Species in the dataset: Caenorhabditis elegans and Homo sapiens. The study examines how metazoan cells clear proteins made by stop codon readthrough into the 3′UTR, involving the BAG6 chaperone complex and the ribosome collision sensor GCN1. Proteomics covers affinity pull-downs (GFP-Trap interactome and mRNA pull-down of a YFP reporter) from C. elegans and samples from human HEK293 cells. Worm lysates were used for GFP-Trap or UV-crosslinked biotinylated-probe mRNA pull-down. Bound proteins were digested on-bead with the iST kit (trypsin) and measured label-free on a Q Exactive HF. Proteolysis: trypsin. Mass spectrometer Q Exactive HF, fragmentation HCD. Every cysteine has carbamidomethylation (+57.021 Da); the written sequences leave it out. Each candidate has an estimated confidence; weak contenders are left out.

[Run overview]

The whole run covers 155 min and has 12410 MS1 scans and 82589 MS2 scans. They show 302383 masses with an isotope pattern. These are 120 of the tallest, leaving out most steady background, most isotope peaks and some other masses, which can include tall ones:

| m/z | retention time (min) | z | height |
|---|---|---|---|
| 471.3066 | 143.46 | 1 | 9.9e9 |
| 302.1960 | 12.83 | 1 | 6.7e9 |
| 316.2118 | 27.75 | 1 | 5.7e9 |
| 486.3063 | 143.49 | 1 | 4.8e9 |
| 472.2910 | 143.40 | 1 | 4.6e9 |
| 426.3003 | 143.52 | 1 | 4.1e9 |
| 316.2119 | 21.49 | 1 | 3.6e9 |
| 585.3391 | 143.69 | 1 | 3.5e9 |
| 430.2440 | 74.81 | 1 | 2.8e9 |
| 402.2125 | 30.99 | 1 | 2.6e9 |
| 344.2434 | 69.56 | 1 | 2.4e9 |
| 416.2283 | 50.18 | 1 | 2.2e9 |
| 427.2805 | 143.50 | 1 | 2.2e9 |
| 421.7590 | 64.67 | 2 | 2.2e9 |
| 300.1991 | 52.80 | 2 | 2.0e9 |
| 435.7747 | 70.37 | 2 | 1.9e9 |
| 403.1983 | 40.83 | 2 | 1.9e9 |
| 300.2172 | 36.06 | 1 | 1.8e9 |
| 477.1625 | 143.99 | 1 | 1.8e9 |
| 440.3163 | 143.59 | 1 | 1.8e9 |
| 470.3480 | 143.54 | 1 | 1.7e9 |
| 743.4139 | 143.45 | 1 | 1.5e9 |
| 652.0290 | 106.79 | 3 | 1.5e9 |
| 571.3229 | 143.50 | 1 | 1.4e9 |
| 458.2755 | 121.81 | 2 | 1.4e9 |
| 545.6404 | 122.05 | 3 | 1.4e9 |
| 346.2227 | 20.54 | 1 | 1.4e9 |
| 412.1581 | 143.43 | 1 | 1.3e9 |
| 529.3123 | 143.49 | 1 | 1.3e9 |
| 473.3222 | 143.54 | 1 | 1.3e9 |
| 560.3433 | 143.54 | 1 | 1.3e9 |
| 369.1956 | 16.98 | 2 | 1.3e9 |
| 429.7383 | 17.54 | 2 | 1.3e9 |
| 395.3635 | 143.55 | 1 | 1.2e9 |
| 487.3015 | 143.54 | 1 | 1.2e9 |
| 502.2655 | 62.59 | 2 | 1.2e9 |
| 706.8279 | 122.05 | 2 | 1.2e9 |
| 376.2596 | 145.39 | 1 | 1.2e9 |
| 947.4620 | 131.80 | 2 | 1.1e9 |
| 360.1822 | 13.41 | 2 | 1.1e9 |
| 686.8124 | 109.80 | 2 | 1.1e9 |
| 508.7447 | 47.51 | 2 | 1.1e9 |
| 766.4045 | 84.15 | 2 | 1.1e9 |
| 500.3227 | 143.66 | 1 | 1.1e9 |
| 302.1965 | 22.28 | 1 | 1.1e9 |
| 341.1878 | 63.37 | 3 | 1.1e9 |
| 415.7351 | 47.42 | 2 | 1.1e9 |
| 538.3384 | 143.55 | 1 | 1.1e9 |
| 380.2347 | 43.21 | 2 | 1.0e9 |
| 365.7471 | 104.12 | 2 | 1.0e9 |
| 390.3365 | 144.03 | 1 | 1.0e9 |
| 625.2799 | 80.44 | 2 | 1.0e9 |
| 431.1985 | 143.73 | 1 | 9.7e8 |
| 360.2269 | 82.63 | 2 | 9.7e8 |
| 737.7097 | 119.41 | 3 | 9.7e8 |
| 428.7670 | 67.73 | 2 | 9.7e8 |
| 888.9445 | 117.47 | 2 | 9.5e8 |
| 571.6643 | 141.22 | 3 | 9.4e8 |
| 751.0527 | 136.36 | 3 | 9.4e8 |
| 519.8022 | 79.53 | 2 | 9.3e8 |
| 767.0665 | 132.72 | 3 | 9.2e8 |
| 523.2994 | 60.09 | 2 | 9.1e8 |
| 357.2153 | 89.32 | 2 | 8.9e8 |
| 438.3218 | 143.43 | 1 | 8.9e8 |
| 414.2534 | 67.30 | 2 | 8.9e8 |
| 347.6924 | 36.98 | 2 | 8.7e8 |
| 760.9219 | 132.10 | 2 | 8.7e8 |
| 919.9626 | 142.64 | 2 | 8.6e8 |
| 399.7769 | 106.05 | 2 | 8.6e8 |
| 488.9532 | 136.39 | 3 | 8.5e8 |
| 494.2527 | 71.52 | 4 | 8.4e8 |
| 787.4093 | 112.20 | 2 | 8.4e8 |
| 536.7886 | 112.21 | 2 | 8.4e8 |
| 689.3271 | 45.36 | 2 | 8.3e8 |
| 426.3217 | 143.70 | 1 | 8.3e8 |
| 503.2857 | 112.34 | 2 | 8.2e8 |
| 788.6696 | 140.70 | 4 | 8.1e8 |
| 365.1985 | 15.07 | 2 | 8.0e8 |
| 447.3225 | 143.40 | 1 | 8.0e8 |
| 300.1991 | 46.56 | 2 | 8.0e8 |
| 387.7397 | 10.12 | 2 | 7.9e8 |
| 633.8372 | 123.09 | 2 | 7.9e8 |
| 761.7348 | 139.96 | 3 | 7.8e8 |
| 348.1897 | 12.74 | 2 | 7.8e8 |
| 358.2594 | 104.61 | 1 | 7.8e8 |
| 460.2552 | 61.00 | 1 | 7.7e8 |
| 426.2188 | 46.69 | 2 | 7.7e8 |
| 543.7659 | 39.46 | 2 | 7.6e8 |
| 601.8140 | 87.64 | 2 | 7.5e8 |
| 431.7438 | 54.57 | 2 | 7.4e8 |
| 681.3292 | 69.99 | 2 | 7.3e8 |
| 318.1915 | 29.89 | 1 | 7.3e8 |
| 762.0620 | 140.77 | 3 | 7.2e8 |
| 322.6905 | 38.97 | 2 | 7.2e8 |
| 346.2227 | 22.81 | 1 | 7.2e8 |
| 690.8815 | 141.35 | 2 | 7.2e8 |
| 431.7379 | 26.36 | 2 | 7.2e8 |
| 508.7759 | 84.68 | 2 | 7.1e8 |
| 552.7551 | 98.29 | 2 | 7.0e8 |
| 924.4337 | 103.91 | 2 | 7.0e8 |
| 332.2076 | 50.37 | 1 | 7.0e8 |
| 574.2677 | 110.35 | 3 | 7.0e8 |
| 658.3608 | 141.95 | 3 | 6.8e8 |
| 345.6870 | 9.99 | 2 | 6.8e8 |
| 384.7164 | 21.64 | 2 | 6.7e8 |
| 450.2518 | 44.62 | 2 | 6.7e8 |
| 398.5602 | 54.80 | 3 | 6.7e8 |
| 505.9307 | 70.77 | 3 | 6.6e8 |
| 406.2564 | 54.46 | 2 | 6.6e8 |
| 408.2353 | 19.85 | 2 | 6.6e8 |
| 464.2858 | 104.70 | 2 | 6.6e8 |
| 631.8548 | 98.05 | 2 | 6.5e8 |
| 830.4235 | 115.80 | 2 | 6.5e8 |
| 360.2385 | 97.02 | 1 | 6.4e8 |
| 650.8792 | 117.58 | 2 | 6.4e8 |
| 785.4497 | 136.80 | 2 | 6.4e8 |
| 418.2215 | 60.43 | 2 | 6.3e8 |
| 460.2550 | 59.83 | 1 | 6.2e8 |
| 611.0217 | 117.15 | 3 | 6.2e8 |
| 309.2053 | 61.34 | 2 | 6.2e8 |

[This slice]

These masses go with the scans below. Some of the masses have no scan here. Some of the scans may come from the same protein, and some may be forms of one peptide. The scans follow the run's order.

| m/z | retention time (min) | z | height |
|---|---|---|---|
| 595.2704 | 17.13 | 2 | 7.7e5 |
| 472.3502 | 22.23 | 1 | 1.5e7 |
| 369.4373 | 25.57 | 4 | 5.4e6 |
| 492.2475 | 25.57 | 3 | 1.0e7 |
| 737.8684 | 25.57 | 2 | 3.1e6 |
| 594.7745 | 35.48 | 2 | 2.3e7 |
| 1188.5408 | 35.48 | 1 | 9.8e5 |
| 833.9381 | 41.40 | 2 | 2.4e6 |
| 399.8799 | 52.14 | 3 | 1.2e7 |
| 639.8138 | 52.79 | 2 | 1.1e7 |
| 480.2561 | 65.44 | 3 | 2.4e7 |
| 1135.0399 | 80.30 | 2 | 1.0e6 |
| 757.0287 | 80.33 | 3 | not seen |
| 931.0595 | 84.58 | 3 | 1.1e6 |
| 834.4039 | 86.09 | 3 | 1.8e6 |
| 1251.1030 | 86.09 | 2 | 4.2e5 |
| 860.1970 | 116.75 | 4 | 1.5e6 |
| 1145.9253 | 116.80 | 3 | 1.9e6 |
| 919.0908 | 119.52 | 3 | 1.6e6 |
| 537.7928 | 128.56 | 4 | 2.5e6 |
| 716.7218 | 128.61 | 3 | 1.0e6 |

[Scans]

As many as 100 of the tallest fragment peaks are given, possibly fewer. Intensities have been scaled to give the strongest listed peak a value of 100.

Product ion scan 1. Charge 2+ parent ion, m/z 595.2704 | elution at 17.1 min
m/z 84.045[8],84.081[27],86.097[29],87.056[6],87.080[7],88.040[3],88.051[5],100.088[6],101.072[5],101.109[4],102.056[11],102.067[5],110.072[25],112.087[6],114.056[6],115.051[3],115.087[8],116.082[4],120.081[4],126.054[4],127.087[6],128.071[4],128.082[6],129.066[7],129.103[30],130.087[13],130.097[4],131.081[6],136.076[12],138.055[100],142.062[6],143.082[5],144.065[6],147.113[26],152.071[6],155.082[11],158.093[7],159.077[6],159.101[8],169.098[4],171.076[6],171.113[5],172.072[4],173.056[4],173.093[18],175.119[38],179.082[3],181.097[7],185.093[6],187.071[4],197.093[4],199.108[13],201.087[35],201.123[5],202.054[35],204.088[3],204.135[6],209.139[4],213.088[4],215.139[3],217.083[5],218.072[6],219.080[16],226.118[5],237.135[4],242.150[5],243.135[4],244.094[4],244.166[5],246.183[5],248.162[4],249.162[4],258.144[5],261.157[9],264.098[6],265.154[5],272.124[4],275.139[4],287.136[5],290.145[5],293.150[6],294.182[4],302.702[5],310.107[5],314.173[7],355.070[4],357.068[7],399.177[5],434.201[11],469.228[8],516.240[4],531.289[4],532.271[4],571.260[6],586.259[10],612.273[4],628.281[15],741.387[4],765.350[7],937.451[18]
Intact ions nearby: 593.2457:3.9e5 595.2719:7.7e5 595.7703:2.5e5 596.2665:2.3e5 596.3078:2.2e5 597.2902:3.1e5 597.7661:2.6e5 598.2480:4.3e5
Putative peptide: unassigned

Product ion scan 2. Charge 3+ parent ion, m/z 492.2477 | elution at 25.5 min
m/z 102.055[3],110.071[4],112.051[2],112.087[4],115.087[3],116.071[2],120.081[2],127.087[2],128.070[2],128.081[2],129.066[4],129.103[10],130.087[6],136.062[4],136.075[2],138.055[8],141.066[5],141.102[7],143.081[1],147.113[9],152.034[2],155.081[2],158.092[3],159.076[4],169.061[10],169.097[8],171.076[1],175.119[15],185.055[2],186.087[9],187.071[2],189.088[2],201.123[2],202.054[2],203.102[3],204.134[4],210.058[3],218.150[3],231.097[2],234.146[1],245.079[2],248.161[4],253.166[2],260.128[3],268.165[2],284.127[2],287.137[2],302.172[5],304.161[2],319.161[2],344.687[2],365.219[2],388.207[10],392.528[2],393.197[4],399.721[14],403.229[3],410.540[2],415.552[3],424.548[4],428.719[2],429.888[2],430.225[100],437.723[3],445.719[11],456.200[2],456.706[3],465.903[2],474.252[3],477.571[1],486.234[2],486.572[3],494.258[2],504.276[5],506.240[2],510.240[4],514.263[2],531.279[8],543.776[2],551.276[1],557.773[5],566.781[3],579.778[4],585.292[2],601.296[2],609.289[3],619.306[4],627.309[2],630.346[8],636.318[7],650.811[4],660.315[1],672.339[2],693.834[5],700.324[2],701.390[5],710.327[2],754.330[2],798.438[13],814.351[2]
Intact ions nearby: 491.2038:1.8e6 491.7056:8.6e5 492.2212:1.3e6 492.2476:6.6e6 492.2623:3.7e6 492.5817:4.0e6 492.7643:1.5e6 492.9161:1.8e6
Putative peptide: ADLREDRDTVER, 99%
Fragment ions: 175.119 (y1); 304.161 (y2); 403.229 (y3); 504.276 (y4); 619.306 (y5); 388.207 (y6²⁺); 445.719 (y7²⁺); 510.240 (y8²⁺); 392.528 (y9³⁺); 430.225 (y10³⁺); 187.071 (b2); 585.292 (b5); 700.324 (b6); 428.719 (b7²⁺); 486.234 (b8²⁺); 650.811 (b11²⁺); 158.092 (y1-NH3); 287.137 (y2-NH3); 601.296 (y5-H2O); 579.778 (y9-NH3²⁺); 636.318 (y10-NH3²⁺); 693.834 (y11-NH3²⁺); 169.061 (b2-H2O); 159.076 (a2); 486.572 (prec-NH3³⁺); 514.263 (internal-DLRE); 102.055 (E immonium); 112.087 (R-NH3 immonium)

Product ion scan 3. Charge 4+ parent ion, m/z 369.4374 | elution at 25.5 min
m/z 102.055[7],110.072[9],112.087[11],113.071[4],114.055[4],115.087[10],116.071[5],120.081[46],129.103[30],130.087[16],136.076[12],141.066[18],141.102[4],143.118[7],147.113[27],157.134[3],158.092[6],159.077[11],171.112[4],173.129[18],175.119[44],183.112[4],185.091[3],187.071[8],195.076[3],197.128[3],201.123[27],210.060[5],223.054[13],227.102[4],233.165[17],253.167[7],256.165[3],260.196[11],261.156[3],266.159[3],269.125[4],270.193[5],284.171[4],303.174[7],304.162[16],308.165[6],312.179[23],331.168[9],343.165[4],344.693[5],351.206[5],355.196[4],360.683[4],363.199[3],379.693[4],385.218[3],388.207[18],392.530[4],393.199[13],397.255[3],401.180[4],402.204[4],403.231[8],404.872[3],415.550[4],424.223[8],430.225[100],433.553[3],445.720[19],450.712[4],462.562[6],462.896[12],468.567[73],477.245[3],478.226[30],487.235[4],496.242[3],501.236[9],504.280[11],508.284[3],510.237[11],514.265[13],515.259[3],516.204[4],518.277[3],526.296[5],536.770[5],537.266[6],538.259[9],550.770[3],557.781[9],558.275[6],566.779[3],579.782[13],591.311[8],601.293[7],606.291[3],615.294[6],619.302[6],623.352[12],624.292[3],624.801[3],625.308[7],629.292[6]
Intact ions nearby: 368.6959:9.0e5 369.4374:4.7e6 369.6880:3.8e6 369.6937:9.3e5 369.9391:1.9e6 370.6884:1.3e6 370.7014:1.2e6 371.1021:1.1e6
The same neutral mass as scan 2, at another charge and at about the same time. The peaks in common include that scan's y3, y4, y5, y6²⁺, y7²⁺, y8²⁺, y9³⁺ and y10³⁺.
Putative peptide: ADLREDRDTVER, 99%
Fragment ions: 175.119 (y1); 304.162 (y2); 403.231 (y3); 504.280 (y4); 619.302 (y5); 388.207 (y6²⁺); 445.720 (y7²⁺); 510.237 (y8²⁺); 392.530 (y9³⁺); 430.225 (y10³⁺); 468.567 (y11³⁺); 187.071 (b2); 158.092 (y1-NH3); 385.218 (y3-H2O); 601.293 (y5-H2O); 379.693 (y6-NH3²⁺); 501.236 (y8-H2O²⁺); 579.782 (y9-NH3²⁺); 159.077 (a2); 401.180 (internal-RED); 514.265 (internal-DLRE); 516.204 (internal-EDRD); 102.055 (E immonium); 112.087 (R-NH3 immonium)

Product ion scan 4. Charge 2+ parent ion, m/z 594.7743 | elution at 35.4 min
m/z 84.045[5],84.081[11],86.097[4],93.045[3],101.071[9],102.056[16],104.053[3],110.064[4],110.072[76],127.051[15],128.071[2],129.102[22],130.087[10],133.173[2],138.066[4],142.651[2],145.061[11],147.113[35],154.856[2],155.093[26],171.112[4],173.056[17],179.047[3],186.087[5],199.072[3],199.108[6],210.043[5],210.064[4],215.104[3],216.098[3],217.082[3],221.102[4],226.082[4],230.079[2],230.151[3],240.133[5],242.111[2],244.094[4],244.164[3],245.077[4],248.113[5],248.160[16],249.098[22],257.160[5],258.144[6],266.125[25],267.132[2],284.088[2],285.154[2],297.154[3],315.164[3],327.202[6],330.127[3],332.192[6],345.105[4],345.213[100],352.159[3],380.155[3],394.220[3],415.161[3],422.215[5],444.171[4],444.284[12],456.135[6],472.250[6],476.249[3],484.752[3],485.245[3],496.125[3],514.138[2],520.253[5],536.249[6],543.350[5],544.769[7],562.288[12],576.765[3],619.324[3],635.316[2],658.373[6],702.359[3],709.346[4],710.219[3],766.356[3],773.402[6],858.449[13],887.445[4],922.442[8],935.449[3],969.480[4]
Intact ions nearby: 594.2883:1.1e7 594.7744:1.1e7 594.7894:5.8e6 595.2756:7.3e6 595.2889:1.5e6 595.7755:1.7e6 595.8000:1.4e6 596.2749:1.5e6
Putative peptide: GDENDDVVPTK, 99%
Fragment ions: 147.113 (y1); 248.160 (y2); 345.213 (y3); 444.284 (y4); 543.350 (y5); 658.373 (y6); 773.402 (y7); 887.445 (y8); 173.056 (b2); 129.102 (y1-H2O); 130.087 (y1-NH3); 230.151 (y2-H2O); 327.202 (y3-H2O); 284.088 (b3-H2O); 514.138 (b5-NH3); 145.061 (a2); 330.127 (internal-DDV); 345.105 (internal-NDD); 444.171 (internal-NDDV); 84.045 (E-H2O immonium); 84.081 (K-NH3 immonium); 102.056 (E immonium)

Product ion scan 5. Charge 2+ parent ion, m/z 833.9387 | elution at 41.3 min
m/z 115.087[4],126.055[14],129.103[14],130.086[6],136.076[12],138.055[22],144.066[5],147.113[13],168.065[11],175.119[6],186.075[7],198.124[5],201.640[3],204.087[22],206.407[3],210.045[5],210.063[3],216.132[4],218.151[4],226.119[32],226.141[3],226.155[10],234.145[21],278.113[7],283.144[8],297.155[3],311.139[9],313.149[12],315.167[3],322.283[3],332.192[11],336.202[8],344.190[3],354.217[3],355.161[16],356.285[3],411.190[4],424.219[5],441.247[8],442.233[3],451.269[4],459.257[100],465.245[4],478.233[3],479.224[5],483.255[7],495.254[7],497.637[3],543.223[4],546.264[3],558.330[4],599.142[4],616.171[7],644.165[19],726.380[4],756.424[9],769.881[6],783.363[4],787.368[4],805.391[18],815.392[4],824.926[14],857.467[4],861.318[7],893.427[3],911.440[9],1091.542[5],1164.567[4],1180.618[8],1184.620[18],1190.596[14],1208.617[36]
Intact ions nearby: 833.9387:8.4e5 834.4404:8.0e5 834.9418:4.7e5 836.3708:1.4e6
Putative peptide: KPQEPTETPTVPQSK, 99%
Fragment ions: 147.113 (y1); 234.145 (y2); 459.257 (y4); 558.330 (y5); 756.424 (y7); 857.467 (y8); 1184.620 (y11); 769.881 (y14²⁺); 226.155 (b2); 354.217 (b3); 483.255 (b4); 911.440 (b8); 1208.617 (b11); 129.103 (y1-H2O); 130.086 (y1-NH3); 216.132 (y2-H2O); 344.190 (y3-H2O); 441.247 (y4-H2O); 442.233 (y4-NH3); 336.202 (b3-H2O); 465.245 (b4-H2O); 893.427 (b8-H2O); 1091.542 (b10-H2O); 546.264 (b10-H2O²⁺); 1190.596 (b11-H2O); 1180.618 (a11); 824.926 (prec-H2O²⁺); 198.124 (internal-PQ-CO); 226.119 (internal-PQ); 313.149 (internal-PQS); 355.161 (internal-PQE)

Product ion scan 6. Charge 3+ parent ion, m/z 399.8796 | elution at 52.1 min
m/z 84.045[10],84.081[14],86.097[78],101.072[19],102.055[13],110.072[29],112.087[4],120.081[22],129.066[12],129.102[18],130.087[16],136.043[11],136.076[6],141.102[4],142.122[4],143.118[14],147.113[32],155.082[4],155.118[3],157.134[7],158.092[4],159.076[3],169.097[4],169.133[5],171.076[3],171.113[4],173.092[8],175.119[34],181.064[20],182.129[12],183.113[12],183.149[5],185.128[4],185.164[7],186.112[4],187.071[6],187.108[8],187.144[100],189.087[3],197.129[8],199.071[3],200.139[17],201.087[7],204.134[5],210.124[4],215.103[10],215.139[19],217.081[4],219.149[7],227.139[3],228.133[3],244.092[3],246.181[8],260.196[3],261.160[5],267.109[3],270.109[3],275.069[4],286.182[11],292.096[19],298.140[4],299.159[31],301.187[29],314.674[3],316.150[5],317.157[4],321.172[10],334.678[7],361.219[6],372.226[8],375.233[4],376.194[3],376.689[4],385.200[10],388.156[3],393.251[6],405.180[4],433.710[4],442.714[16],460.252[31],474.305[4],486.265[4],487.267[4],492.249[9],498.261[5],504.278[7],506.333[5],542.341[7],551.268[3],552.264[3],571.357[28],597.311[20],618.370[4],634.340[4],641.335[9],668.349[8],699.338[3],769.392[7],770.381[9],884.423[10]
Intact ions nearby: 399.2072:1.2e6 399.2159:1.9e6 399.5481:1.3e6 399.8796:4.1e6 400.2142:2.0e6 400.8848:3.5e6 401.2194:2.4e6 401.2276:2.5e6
Putative peptide: TLVDTAHGIDR, 99%
Fragment ions: 175.119 (y1); 460.252 (y4); 597.311 (y5); 299.159 (y5²⁺); 668.349 (y6); 334.678 (y6²⁺); 769.392 (y7); 385.200 (y7²⁺); 884.423 (y8); 442.714 (y8²⁺); 492.249 (y9²⁺); 215.139 (b2); 158.092 (y1-NH3); 376.194 (y7-H2O²⁺); 376.689 (y7-NH3²⁺); 433.710 (y8-H2O²⁺); 197.129 (b2-H2O); 187.144 (a2); 143.118 (internal-GI-CO); 155.082 (internal-TA-H2O); 171.113 (internal-GI); 173.092 (internal-TA); 187.108 (internal-VD-CO); 189.087 (internal-DT-CO); 199.071 (internal-DT-H2O); 215.103 (internal-VD); 217.081 (internal-DT); 298.140 (internal-VDT-H2O); 316.150 (internal-VDT); 86.097 (L/I immonium); 110.072 (H immonium); 112.087 (R-NH3 immonium)

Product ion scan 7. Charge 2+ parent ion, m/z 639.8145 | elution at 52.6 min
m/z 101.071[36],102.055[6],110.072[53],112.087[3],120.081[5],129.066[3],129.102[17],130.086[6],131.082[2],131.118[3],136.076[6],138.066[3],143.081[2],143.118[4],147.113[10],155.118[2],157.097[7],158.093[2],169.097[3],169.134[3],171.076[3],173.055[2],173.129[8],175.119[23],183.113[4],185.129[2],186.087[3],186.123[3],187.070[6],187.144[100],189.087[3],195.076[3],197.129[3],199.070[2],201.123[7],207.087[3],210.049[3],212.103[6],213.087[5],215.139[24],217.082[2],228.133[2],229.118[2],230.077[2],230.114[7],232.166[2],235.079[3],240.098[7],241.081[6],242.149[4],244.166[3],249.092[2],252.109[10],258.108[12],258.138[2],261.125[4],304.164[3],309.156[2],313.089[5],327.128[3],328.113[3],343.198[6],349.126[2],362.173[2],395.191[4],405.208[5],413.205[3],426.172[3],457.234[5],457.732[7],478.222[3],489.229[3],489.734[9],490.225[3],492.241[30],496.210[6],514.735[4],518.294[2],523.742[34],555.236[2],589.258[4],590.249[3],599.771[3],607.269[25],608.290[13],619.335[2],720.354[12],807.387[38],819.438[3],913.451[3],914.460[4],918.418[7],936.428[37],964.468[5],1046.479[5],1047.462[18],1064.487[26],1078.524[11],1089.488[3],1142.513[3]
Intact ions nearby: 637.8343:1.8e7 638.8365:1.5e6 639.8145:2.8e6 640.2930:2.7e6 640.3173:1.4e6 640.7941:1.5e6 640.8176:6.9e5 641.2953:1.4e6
Putative peptide: TLQESLDSTER, 99%
Fragment ions: 175.119 (y1); 304.164 (y2); 405.208 (y3); 492.241 (y4); 607.269 (y5); 720.354 (y6); 807.387 (y7); 936.428 (y8); 1064.487 (y9); 215.139 (b2); 343.198 (b3); 158.093 (y1-NH3); 589.258 (y5-H2O); 395.191 (y7-H2O²⁺); 918.418 (y8-H2O); 1046.479 (y9-H2O); 1047.462 (y9-NH3); 523.742 (y9-H2O²⁺); 197.129 (b2-H2O); 187.144 (a2); 171.076 (internal-ST-H2O); 173.129 (internal-SL-CO); 183.113 (internal-SL-H2O); 189.087 (internal-ST); 199.070 (internal-ES-H2O); 201.123 (internal-SL); 217.082 (internal-ES); 229.118 (internal-LD); 230.114 (internal-QE-CO); 240.098 (internal-QE-H2O); 242.149 (internal-LQ); 258.108 (internal-QE); 101.071 (Q immonium); 102.055 (E immonium); 112.087 (R-NH3 immonium)

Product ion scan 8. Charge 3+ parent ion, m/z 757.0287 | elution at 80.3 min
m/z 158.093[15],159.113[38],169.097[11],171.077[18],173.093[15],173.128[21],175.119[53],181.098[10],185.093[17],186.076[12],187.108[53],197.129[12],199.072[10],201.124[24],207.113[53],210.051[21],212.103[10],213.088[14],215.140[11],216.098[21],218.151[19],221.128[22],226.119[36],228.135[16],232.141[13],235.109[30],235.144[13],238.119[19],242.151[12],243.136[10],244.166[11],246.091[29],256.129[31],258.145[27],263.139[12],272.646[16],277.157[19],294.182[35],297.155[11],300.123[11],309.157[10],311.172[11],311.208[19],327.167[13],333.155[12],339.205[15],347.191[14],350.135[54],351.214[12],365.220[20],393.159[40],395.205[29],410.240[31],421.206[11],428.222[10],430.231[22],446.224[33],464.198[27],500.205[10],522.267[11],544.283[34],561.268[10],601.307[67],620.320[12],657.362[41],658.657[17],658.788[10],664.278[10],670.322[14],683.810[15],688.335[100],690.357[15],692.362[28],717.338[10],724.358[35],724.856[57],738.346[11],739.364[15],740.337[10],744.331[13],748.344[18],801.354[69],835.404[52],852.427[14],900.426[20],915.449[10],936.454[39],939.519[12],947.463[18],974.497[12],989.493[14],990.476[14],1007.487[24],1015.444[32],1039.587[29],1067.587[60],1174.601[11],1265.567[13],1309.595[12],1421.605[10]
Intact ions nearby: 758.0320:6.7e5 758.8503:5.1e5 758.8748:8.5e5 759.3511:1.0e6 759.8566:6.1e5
Putative peptide: LSETATNLSSGGGSATFSGPSGQR, 90%
Fragment ions: 175.119 (y1); 544.283 (y5); 272.646 (y5²⁺); 601.307 (y6); 688.335 (y7); 835.404 (y8); 936.454 (y9); 1007.487 (y10); 1265.567 (y14); 201.124 (b2); 717.338 (b7); 158.093 (y1-NH3); 670.322 (y7-H2O); 989.493 (y10-H2O); 990.476 (y10-NH3); 900.426 (b9-NH3); 173.128 (a2); 216.098 (internal-GSA)

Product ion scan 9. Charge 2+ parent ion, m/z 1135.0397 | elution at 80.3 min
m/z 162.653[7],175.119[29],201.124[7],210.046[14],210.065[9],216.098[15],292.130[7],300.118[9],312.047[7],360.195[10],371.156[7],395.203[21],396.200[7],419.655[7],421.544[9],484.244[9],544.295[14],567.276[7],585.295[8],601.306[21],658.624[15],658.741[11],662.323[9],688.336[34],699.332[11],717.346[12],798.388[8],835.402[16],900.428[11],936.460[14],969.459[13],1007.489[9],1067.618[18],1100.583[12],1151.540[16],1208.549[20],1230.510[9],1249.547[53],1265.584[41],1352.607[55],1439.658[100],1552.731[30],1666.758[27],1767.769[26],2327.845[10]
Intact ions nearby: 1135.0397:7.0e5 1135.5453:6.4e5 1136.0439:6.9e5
Same neutral mass as scan 8, in a different charge state and at about the same time. Shared peaks include that scan's y1, y5, y6, y7, y8, y9, y10 and y14.
Putative peptide: LSETATNLSSGGGSATFSGPSGQR, 99%
Fragment ions: 175.119 (y1); 360.195 (y3); 544.295 (y5); 601.306 (y6); 688.336 (y7); 835.402 (y8); 936.460 (y9); 1007.489 (y10); 1151.540 (y12); 1208.549 (y13); 1265.584 (y14); 1352.607 (y15); 1439.658 (y16); 1552.731 (y17); 1666.758 (y18); 201.124 (b2); 717.346 (b7); 567.276 (y12-H2O²⁺); 484.244 (b5-H2O); 585.295 (b6-H2O); 699.332 (b7-H2O); 900.428 (b9-NH3); 216.098 (internal-TN); 292.130 (internal-FSG)

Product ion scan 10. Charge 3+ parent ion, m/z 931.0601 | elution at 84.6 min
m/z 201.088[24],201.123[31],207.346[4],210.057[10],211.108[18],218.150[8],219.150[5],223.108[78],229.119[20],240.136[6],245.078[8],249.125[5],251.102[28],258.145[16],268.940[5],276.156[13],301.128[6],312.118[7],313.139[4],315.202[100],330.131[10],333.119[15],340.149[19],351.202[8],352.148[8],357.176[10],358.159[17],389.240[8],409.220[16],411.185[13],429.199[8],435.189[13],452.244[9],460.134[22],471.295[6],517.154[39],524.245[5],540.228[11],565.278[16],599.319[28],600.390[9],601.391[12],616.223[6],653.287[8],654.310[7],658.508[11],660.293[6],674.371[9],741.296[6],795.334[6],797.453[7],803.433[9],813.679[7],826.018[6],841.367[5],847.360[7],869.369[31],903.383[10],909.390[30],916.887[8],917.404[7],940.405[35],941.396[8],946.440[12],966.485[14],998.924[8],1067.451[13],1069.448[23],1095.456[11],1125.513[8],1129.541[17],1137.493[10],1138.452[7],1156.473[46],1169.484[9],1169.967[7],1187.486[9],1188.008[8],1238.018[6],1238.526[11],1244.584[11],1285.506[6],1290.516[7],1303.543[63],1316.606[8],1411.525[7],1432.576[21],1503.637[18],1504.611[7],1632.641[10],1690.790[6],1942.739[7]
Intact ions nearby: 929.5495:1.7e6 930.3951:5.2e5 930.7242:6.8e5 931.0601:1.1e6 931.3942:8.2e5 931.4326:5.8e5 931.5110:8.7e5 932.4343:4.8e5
Putative peptide: SYTTM[Oxidation]GHYSGEDEADYYEREIEK as its M+2 isotope, 98%
Fragment ions: 276.156 (y2); 389.240 (y3); 674.371 (y5); 803.433 (y6); 966.485 (y7); 1129.541 (y8); 565.278 (y8²⁺); 1244.584 (y9); 916.887 (y15²⁺); 1095.456 (y18²⁺); 251.102 (b2); 352.148 (b3); 258.145 (y2-H2O); 435.189 (b4-H2O); 223.108 (a2)

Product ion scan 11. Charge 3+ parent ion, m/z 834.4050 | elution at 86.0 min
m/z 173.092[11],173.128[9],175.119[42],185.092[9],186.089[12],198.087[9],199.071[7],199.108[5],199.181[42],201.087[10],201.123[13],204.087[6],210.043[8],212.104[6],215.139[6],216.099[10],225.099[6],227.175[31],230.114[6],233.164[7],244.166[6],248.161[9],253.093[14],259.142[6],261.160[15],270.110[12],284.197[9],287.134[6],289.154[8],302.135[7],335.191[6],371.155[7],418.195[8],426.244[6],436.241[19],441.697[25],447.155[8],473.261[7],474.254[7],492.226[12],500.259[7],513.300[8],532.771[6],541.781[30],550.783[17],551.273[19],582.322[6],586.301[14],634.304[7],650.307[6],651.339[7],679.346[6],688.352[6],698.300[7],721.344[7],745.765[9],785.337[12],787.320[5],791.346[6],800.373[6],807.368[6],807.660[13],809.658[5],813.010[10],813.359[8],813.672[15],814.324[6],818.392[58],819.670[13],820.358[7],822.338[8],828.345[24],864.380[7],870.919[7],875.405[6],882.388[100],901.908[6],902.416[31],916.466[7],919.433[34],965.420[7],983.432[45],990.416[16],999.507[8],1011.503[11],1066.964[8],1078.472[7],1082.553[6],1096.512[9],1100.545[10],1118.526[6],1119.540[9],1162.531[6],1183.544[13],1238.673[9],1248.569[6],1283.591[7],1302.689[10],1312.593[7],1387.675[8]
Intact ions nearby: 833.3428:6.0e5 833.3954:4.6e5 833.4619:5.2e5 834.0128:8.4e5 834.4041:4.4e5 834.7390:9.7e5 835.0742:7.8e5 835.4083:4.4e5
Putative peptide: ILGTGASTSQTTAESLTPSM[Oxidation]DTSTK, 99%
Fragment ions: 248.161 (y2); 335.191 (y3); 436.241 (y4); 551.273 (y5); 698.300 (y6); 785.337 (y7); 882.388 (y8); 441.697 (y8²⁺); 983.432 (y9); 492.226 (y9²⁺); 1096.512 (y10); 1183.544 (y11); 1312.593 (y12); 227.175 (b2); 284.197 (b3); 513.300 (b6); 916.466 (b10); 634.304 (y6-CH4SO); 818.392 (y8-CH4SO); 864.380 (y8-H2O); 919.433 (y9-CH4SO); 965.420 (y9-H2O); 582.322 (b7-H2O); 999.507 (b11-H2O); 1100.545 (b12-H2O); 1387.675 (b15-H2O); 199.181 (a2); 198.087 (internal-GTG-H2O); 212.104 (internal-TGA-H2O); 216.099 (internal-GTG); 230.114 (internal-TGA); 287.134 (internal-GTGA); 302.135 (internal-TAE); 418.195 (internal-TSQT); 447.155 (internal-PSM[Oxidation]D)

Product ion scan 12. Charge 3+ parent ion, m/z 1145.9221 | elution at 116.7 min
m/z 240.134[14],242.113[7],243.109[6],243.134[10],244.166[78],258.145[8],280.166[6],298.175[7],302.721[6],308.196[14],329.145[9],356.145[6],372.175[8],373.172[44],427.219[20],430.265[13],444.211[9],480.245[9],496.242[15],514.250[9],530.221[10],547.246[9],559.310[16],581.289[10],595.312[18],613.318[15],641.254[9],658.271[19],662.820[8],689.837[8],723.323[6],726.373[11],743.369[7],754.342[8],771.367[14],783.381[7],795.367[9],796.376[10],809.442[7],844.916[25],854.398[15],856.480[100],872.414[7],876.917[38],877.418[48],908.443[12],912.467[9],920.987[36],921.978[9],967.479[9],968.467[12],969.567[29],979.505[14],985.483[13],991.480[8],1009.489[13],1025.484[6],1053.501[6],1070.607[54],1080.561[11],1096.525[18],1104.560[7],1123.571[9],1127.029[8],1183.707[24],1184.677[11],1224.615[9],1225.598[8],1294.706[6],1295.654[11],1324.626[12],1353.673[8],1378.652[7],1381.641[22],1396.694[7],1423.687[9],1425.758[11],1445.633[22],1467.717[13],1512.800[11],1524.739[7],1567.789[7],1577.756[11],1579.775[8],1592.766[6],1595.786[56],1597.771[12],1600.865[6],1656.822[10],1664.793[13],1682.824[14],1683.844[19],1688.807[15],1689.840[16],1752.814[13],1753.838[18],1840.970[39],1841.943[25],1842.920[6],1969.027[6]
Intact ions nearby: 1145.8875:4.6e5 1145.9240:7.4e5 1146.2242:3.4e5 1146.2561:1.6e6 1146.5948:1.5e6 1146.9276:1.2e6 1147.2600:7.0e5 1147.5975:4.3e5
Putative peptide: IEEKPEGPVTSQTAGAPSGSSNQLTLPTVESVPK, 99%
Fragment ions: 244.166 (y2); 430.265 (y4); 559.310 (y5); 856.480 (y8); 969.567 (y9); 1070.607 (y10); 1183.707 (y11); 1512.800 (y14); 1840.970 (y18); 920.987 (y18²⁺); 1969.027 (y20); 243.134 (b2); 372.175 (b3); 726.373 (b6); 783.381 (b7); 979.505 (b9); 1080.561 (b10); 1295.654 (b12); 1396.694 (b13); 1467.717 (b14); 1524.739 (b15); 1595.786 (b16); 1127.029 (b23²⁺); 1294.706 (y12-NH3); 912.467 (y18-NH3²⁺); 689.837 (b13-H2O²⁺); 1577.756 (b16-H2O); 1225.598 (b25-NH3²⁺); 1567.789 (a16); 240.134 (internal-EK-H2O); 242.113 (internal-PSG); 243.109 (internal-NQ); 258.145 (internal-EK); 280.166 (internal-PVT-H2O); 298.175 (internal-PVT); 329.145 (internal-PSGS); 427.219 (internal-PTVE); 480.245 (internal-PEGPV); 514.250 (internal-PTVES); 530.221 (internal-PSGSSN); 581.289 (internal-PEGPVT); 613.318 (internal-PTVESV)

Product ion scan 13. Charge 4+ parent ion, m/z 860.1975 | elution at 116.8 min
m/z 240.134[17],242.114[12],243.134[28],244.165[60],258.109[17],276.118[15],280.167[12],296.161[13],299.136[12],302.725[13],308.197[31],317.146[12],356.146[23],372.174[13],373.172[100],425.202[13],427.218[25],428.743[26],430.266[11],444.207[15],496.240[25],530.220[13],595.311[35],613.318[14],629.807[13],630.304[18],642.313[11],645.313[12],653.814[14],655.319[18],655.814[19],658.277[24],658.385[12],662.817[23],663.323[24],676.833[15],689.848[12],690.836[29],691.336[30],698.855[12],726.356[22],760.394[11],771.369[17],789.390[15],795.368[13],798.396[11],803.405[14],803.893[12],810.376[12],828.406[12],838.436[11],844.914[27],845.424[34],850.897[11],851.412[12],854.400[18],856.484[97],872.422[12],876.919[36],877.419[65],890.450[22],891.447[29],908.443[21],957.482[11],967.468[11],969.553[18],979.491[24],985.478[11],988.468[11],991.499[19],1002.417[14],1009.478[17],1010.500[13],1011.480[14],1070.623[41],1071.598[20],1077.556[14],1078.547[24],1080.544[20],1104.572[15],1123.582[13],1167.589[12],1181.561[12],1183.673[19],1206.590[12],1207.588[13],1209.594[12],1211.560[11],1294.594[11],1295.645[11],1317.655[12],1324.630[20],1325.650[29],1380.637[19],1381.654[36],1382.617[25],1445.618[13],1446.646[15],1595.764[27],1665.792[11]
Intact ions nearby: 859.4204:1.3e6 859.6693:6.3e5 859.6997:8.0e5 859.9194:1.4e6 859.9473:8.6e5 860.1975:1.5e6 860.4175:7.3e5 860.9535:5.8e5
Putative peptide: IEEKPEGPVTSQTAGAPSGSSNQLTLPTVESVPK as its M+2 isotope, 98%
Fragment ions: 244.165 (y2); 430.266 (y4); 658.385 (y6); 856.484 (y8); 428.743 (y8²⁺); 969.553 (y9); 1070.623 (y10); 1183.673 (y11); 243.134 (b2); 372.174 (b3); 726.356 (b6); 979.491 (b9); 1080.544 (b10); 1167.589 (b11); 1295.645 (b12); 698.855 (b13²⁺); 1595.764 (b16); 798.396 (b16²⁺); 890.450 (b18²⁺); 689.848 (b13-H2O²⁺); 789.390 (b16-H2O²⁺); 242.114 (internal-PSG); 299.136 (internal-TSQ-H2O); 317.146 (internal-TSQ); 427.218 (internal-PTVE); 530.220 (internal-PSGSSN); 613.318 (internal-PTVESV)

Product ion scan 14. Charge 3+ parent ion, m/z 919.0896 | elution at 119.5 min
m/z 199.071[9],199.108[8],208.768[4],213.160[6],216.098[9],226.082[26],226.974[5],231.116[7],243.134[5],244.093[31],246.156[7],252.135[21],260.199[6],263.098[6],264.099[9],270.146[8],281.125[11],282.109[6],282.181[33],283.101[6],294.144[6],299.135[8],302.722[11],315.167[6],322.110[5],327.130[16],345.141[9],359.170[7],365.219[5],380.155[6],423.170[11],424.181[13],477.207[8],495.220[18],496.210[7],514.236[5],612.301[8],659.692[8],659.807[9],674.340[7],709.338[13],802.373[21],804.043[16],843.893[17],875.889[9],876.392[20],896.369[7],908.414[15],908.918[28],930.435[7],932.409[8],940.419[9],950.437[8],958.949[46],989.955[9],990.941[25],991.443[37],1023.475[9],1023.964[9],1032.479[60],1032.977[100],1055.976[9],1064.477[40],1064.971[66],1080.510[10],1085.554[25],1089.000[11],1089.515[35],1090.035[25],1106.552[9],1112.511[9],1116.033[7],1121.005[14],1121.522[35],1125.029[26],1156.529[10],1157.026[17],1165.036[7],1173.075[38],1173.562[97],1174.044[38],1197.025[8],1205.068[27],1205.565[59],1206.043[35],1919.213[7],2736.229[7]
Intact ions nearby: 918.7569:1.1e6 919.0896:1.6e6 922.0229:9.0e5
Putative peptide: ENTPALFTEM[Oxidation]GELNNEEWRETAR as its M+2 isotope, 99%
Fragment ions: 246.156 (y2); 709.338 (y11²⁺); 802.373 (y13²⁺); 875.889 (y14²⁺); 940.419 (y15²⁺); 990.941 (y16²⁺); 1064.477 (y17²⁺); 1121.005 (y18²⁺); 1156.529 (y19²⁺); 1205.068 (y20²⁺); 244.093 (b2); 345.141 (b3); 930.435 (y7-NH3); 843.893 (y14-CH4SO²⁺); 908.414 (y15-CH4SO²⁺); 1032.479 (y17-CH4SO²⁺); 1055.976 (y17-NH3²⁺); 1112.511 (y18-NH3²⁺); 226.082 (b2-H2O); 327.130 (b3-H2O); 424.181 (b4-H2O); 495.220 (b5-H2O); 496.210 (b5-NH3); 216.098 (a2); 252.135 (internal-TPA-H2O); 270.146 (internal-TPA); 282.181 (internal-PAL); 876.392 (y14²⁺ M+1); 908.918 (y15-CH4SO²⁺ M+1); 991.443 (y16²⁺ M+1); 1032.977 (y17-CH4SO²⁺ M+1); 1064.971 (y17²⁺ M+1); 1157.026 (y19²⁺ M+1); 1205.565 (y20²⁺ M+1)

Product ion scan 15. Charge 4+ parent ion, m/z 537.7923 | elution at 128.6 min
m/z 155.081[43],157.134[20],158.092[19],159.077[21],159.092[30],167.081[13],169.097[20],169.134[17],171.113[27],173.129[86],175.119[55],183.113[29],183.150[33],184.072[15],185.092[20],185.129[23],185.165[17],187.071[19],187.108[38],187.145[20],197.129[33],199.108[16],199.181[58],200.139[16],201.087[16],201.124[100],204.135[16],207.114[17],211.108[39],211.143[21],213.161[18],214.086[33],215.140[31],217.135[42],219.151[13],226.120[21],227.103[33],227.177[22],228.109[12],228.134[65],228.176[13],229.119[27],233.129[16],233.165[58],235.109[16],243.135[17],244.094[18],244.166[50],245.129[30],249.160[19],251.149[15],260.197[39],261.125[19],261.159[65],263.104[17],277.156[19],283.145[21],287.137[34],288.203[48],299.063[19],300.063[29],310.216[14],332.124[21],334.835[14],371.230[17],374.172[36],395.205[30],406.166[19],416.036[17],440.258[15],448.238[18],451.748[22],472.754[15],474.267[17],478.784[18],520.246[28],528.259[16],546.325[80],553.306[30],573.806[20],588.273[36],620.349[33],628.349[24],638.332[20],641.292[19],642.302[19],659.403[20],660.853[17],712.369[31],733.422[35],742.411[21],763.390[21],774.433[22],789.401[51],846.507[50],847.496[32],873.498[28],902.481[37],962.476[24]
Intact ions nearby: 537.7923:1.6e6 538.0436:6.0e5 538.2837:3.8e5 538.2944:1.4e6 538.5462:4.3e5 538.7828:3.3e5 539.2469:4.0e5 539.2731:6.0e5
Putative peptide: VTSHIGGHLPFEVDISAQIK, 90%
Fragment ions: 260.197 (y2); 546.325 (y5); 659.403 (y6); 774.433 (y7); 873.498 (y8); 201.124 (b2); 789.401 (b8); 395.205 (b8²⁺); 902.481 (b9); 451.748 (b9²⁺); 573.806 (b11²⁺); 638.332 (b12²⁺); 371.230 (y3-NH3); 183.113 (b2-H2O); 173.129 (a2); 228.134 (internal-IGG); 287.137 (internal-SAQ); 374.172 (internal-PFE)

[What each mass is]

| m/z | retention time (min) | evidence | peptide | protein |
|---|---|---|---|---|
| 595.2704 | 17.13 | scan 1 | no label | - |
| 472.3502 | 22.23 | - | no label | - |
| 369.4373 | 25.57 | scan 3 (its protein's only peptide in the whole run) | ADLREDRDTVER | ced-10 (rests on one peptide) |
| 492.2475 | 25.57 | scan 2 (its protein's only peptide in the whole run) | ADLREDRDTVER | ced-10 (rests on one peptide) |
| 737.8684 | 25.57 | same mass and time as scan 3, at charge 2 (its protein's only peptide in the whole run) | ADLREDRDTVER | ced-10 (rests on one peptide) |
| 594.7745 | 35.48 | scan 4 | GDENDDVVPTK | Prothymosin alpha (Q22719) |
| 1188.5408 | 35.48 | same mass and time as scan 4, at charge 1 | GDENDDVVPTK | Prothymosin alpha (Q22719) |
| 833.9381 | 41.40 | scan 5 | KPQEPTETPTVPQSK | snap-29 |
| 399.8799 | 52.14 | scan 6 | TLVDTAHGIDR | Beta-glucuronidase (Q95Q32) |
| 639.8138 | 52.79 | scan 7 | TLQESLDSTER | snap-29 |
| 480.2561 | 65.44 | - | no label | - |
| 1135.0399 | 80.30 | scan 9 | LSETATNLSSGGGSATFSGPSGQR | snap-29 |
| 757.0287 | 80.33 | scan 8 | LSETATNLSSGGGSATFSGPSGQR | snap-29 |
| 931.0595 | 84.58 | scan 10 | SYTTM[Oxidation]GHYSGEDEADYYEREIEK as its M+2 isotope | snap-29 |
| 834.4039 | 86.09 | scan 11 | ILGTGASTSQTTAESLTPSM[Oxidation]DTSTK | snap-29 |
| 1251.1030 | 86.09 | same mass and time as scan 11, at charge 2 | ILGTGASTSQTTAESLTPSM[Oxidation]DTSTK | snap-29 |
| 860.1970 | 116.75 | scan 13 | IEEKPEGPVTSQTAGAPSGSSNQLTLPTVESVPK as its M+2 isotope | abts-1 |
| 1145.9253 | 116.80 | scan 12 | IEEKPEGPVTSQTAGAPSGSSNQLTLPTVESVPK | abts-1 |
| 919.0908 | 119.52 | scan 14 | ENTPALFTEM[Oxidation]GELNNEEWRETAR as its M+2 isotope | abts-1 |
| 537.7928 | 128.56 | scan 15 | VTSHIGGHLPFEVDISAQIK | Beta-glucuronidase (Q95Q32) |
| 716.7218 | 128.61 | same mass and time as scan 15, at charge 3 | VTSHIGGHLPFEVDISAQIK | Beta-glucuronidase (Q95Q32) |

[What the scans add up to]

- Scans 5, 7, 8, 9, 10 and 11: 5 peptides of Soluble NSF attachment protein 29 (snap-29, P83351). These scans cover residues 23-56, 121-135, 140-163 and 241-265 of its 277 residues.
- Scans 6 and 15: 2 peptides of Beta-glucuronidase (CELE_Y105E8B.9, Q95Q32). These scans cover residues 131-150 and 452-462 of its 628 residues.
- Scans 12, 13 and 14: 2 peptides of Anion exchange protein (abts-1, B3WFV9). These scans cover residues 80-102 and 280-313 of its 1215 residues.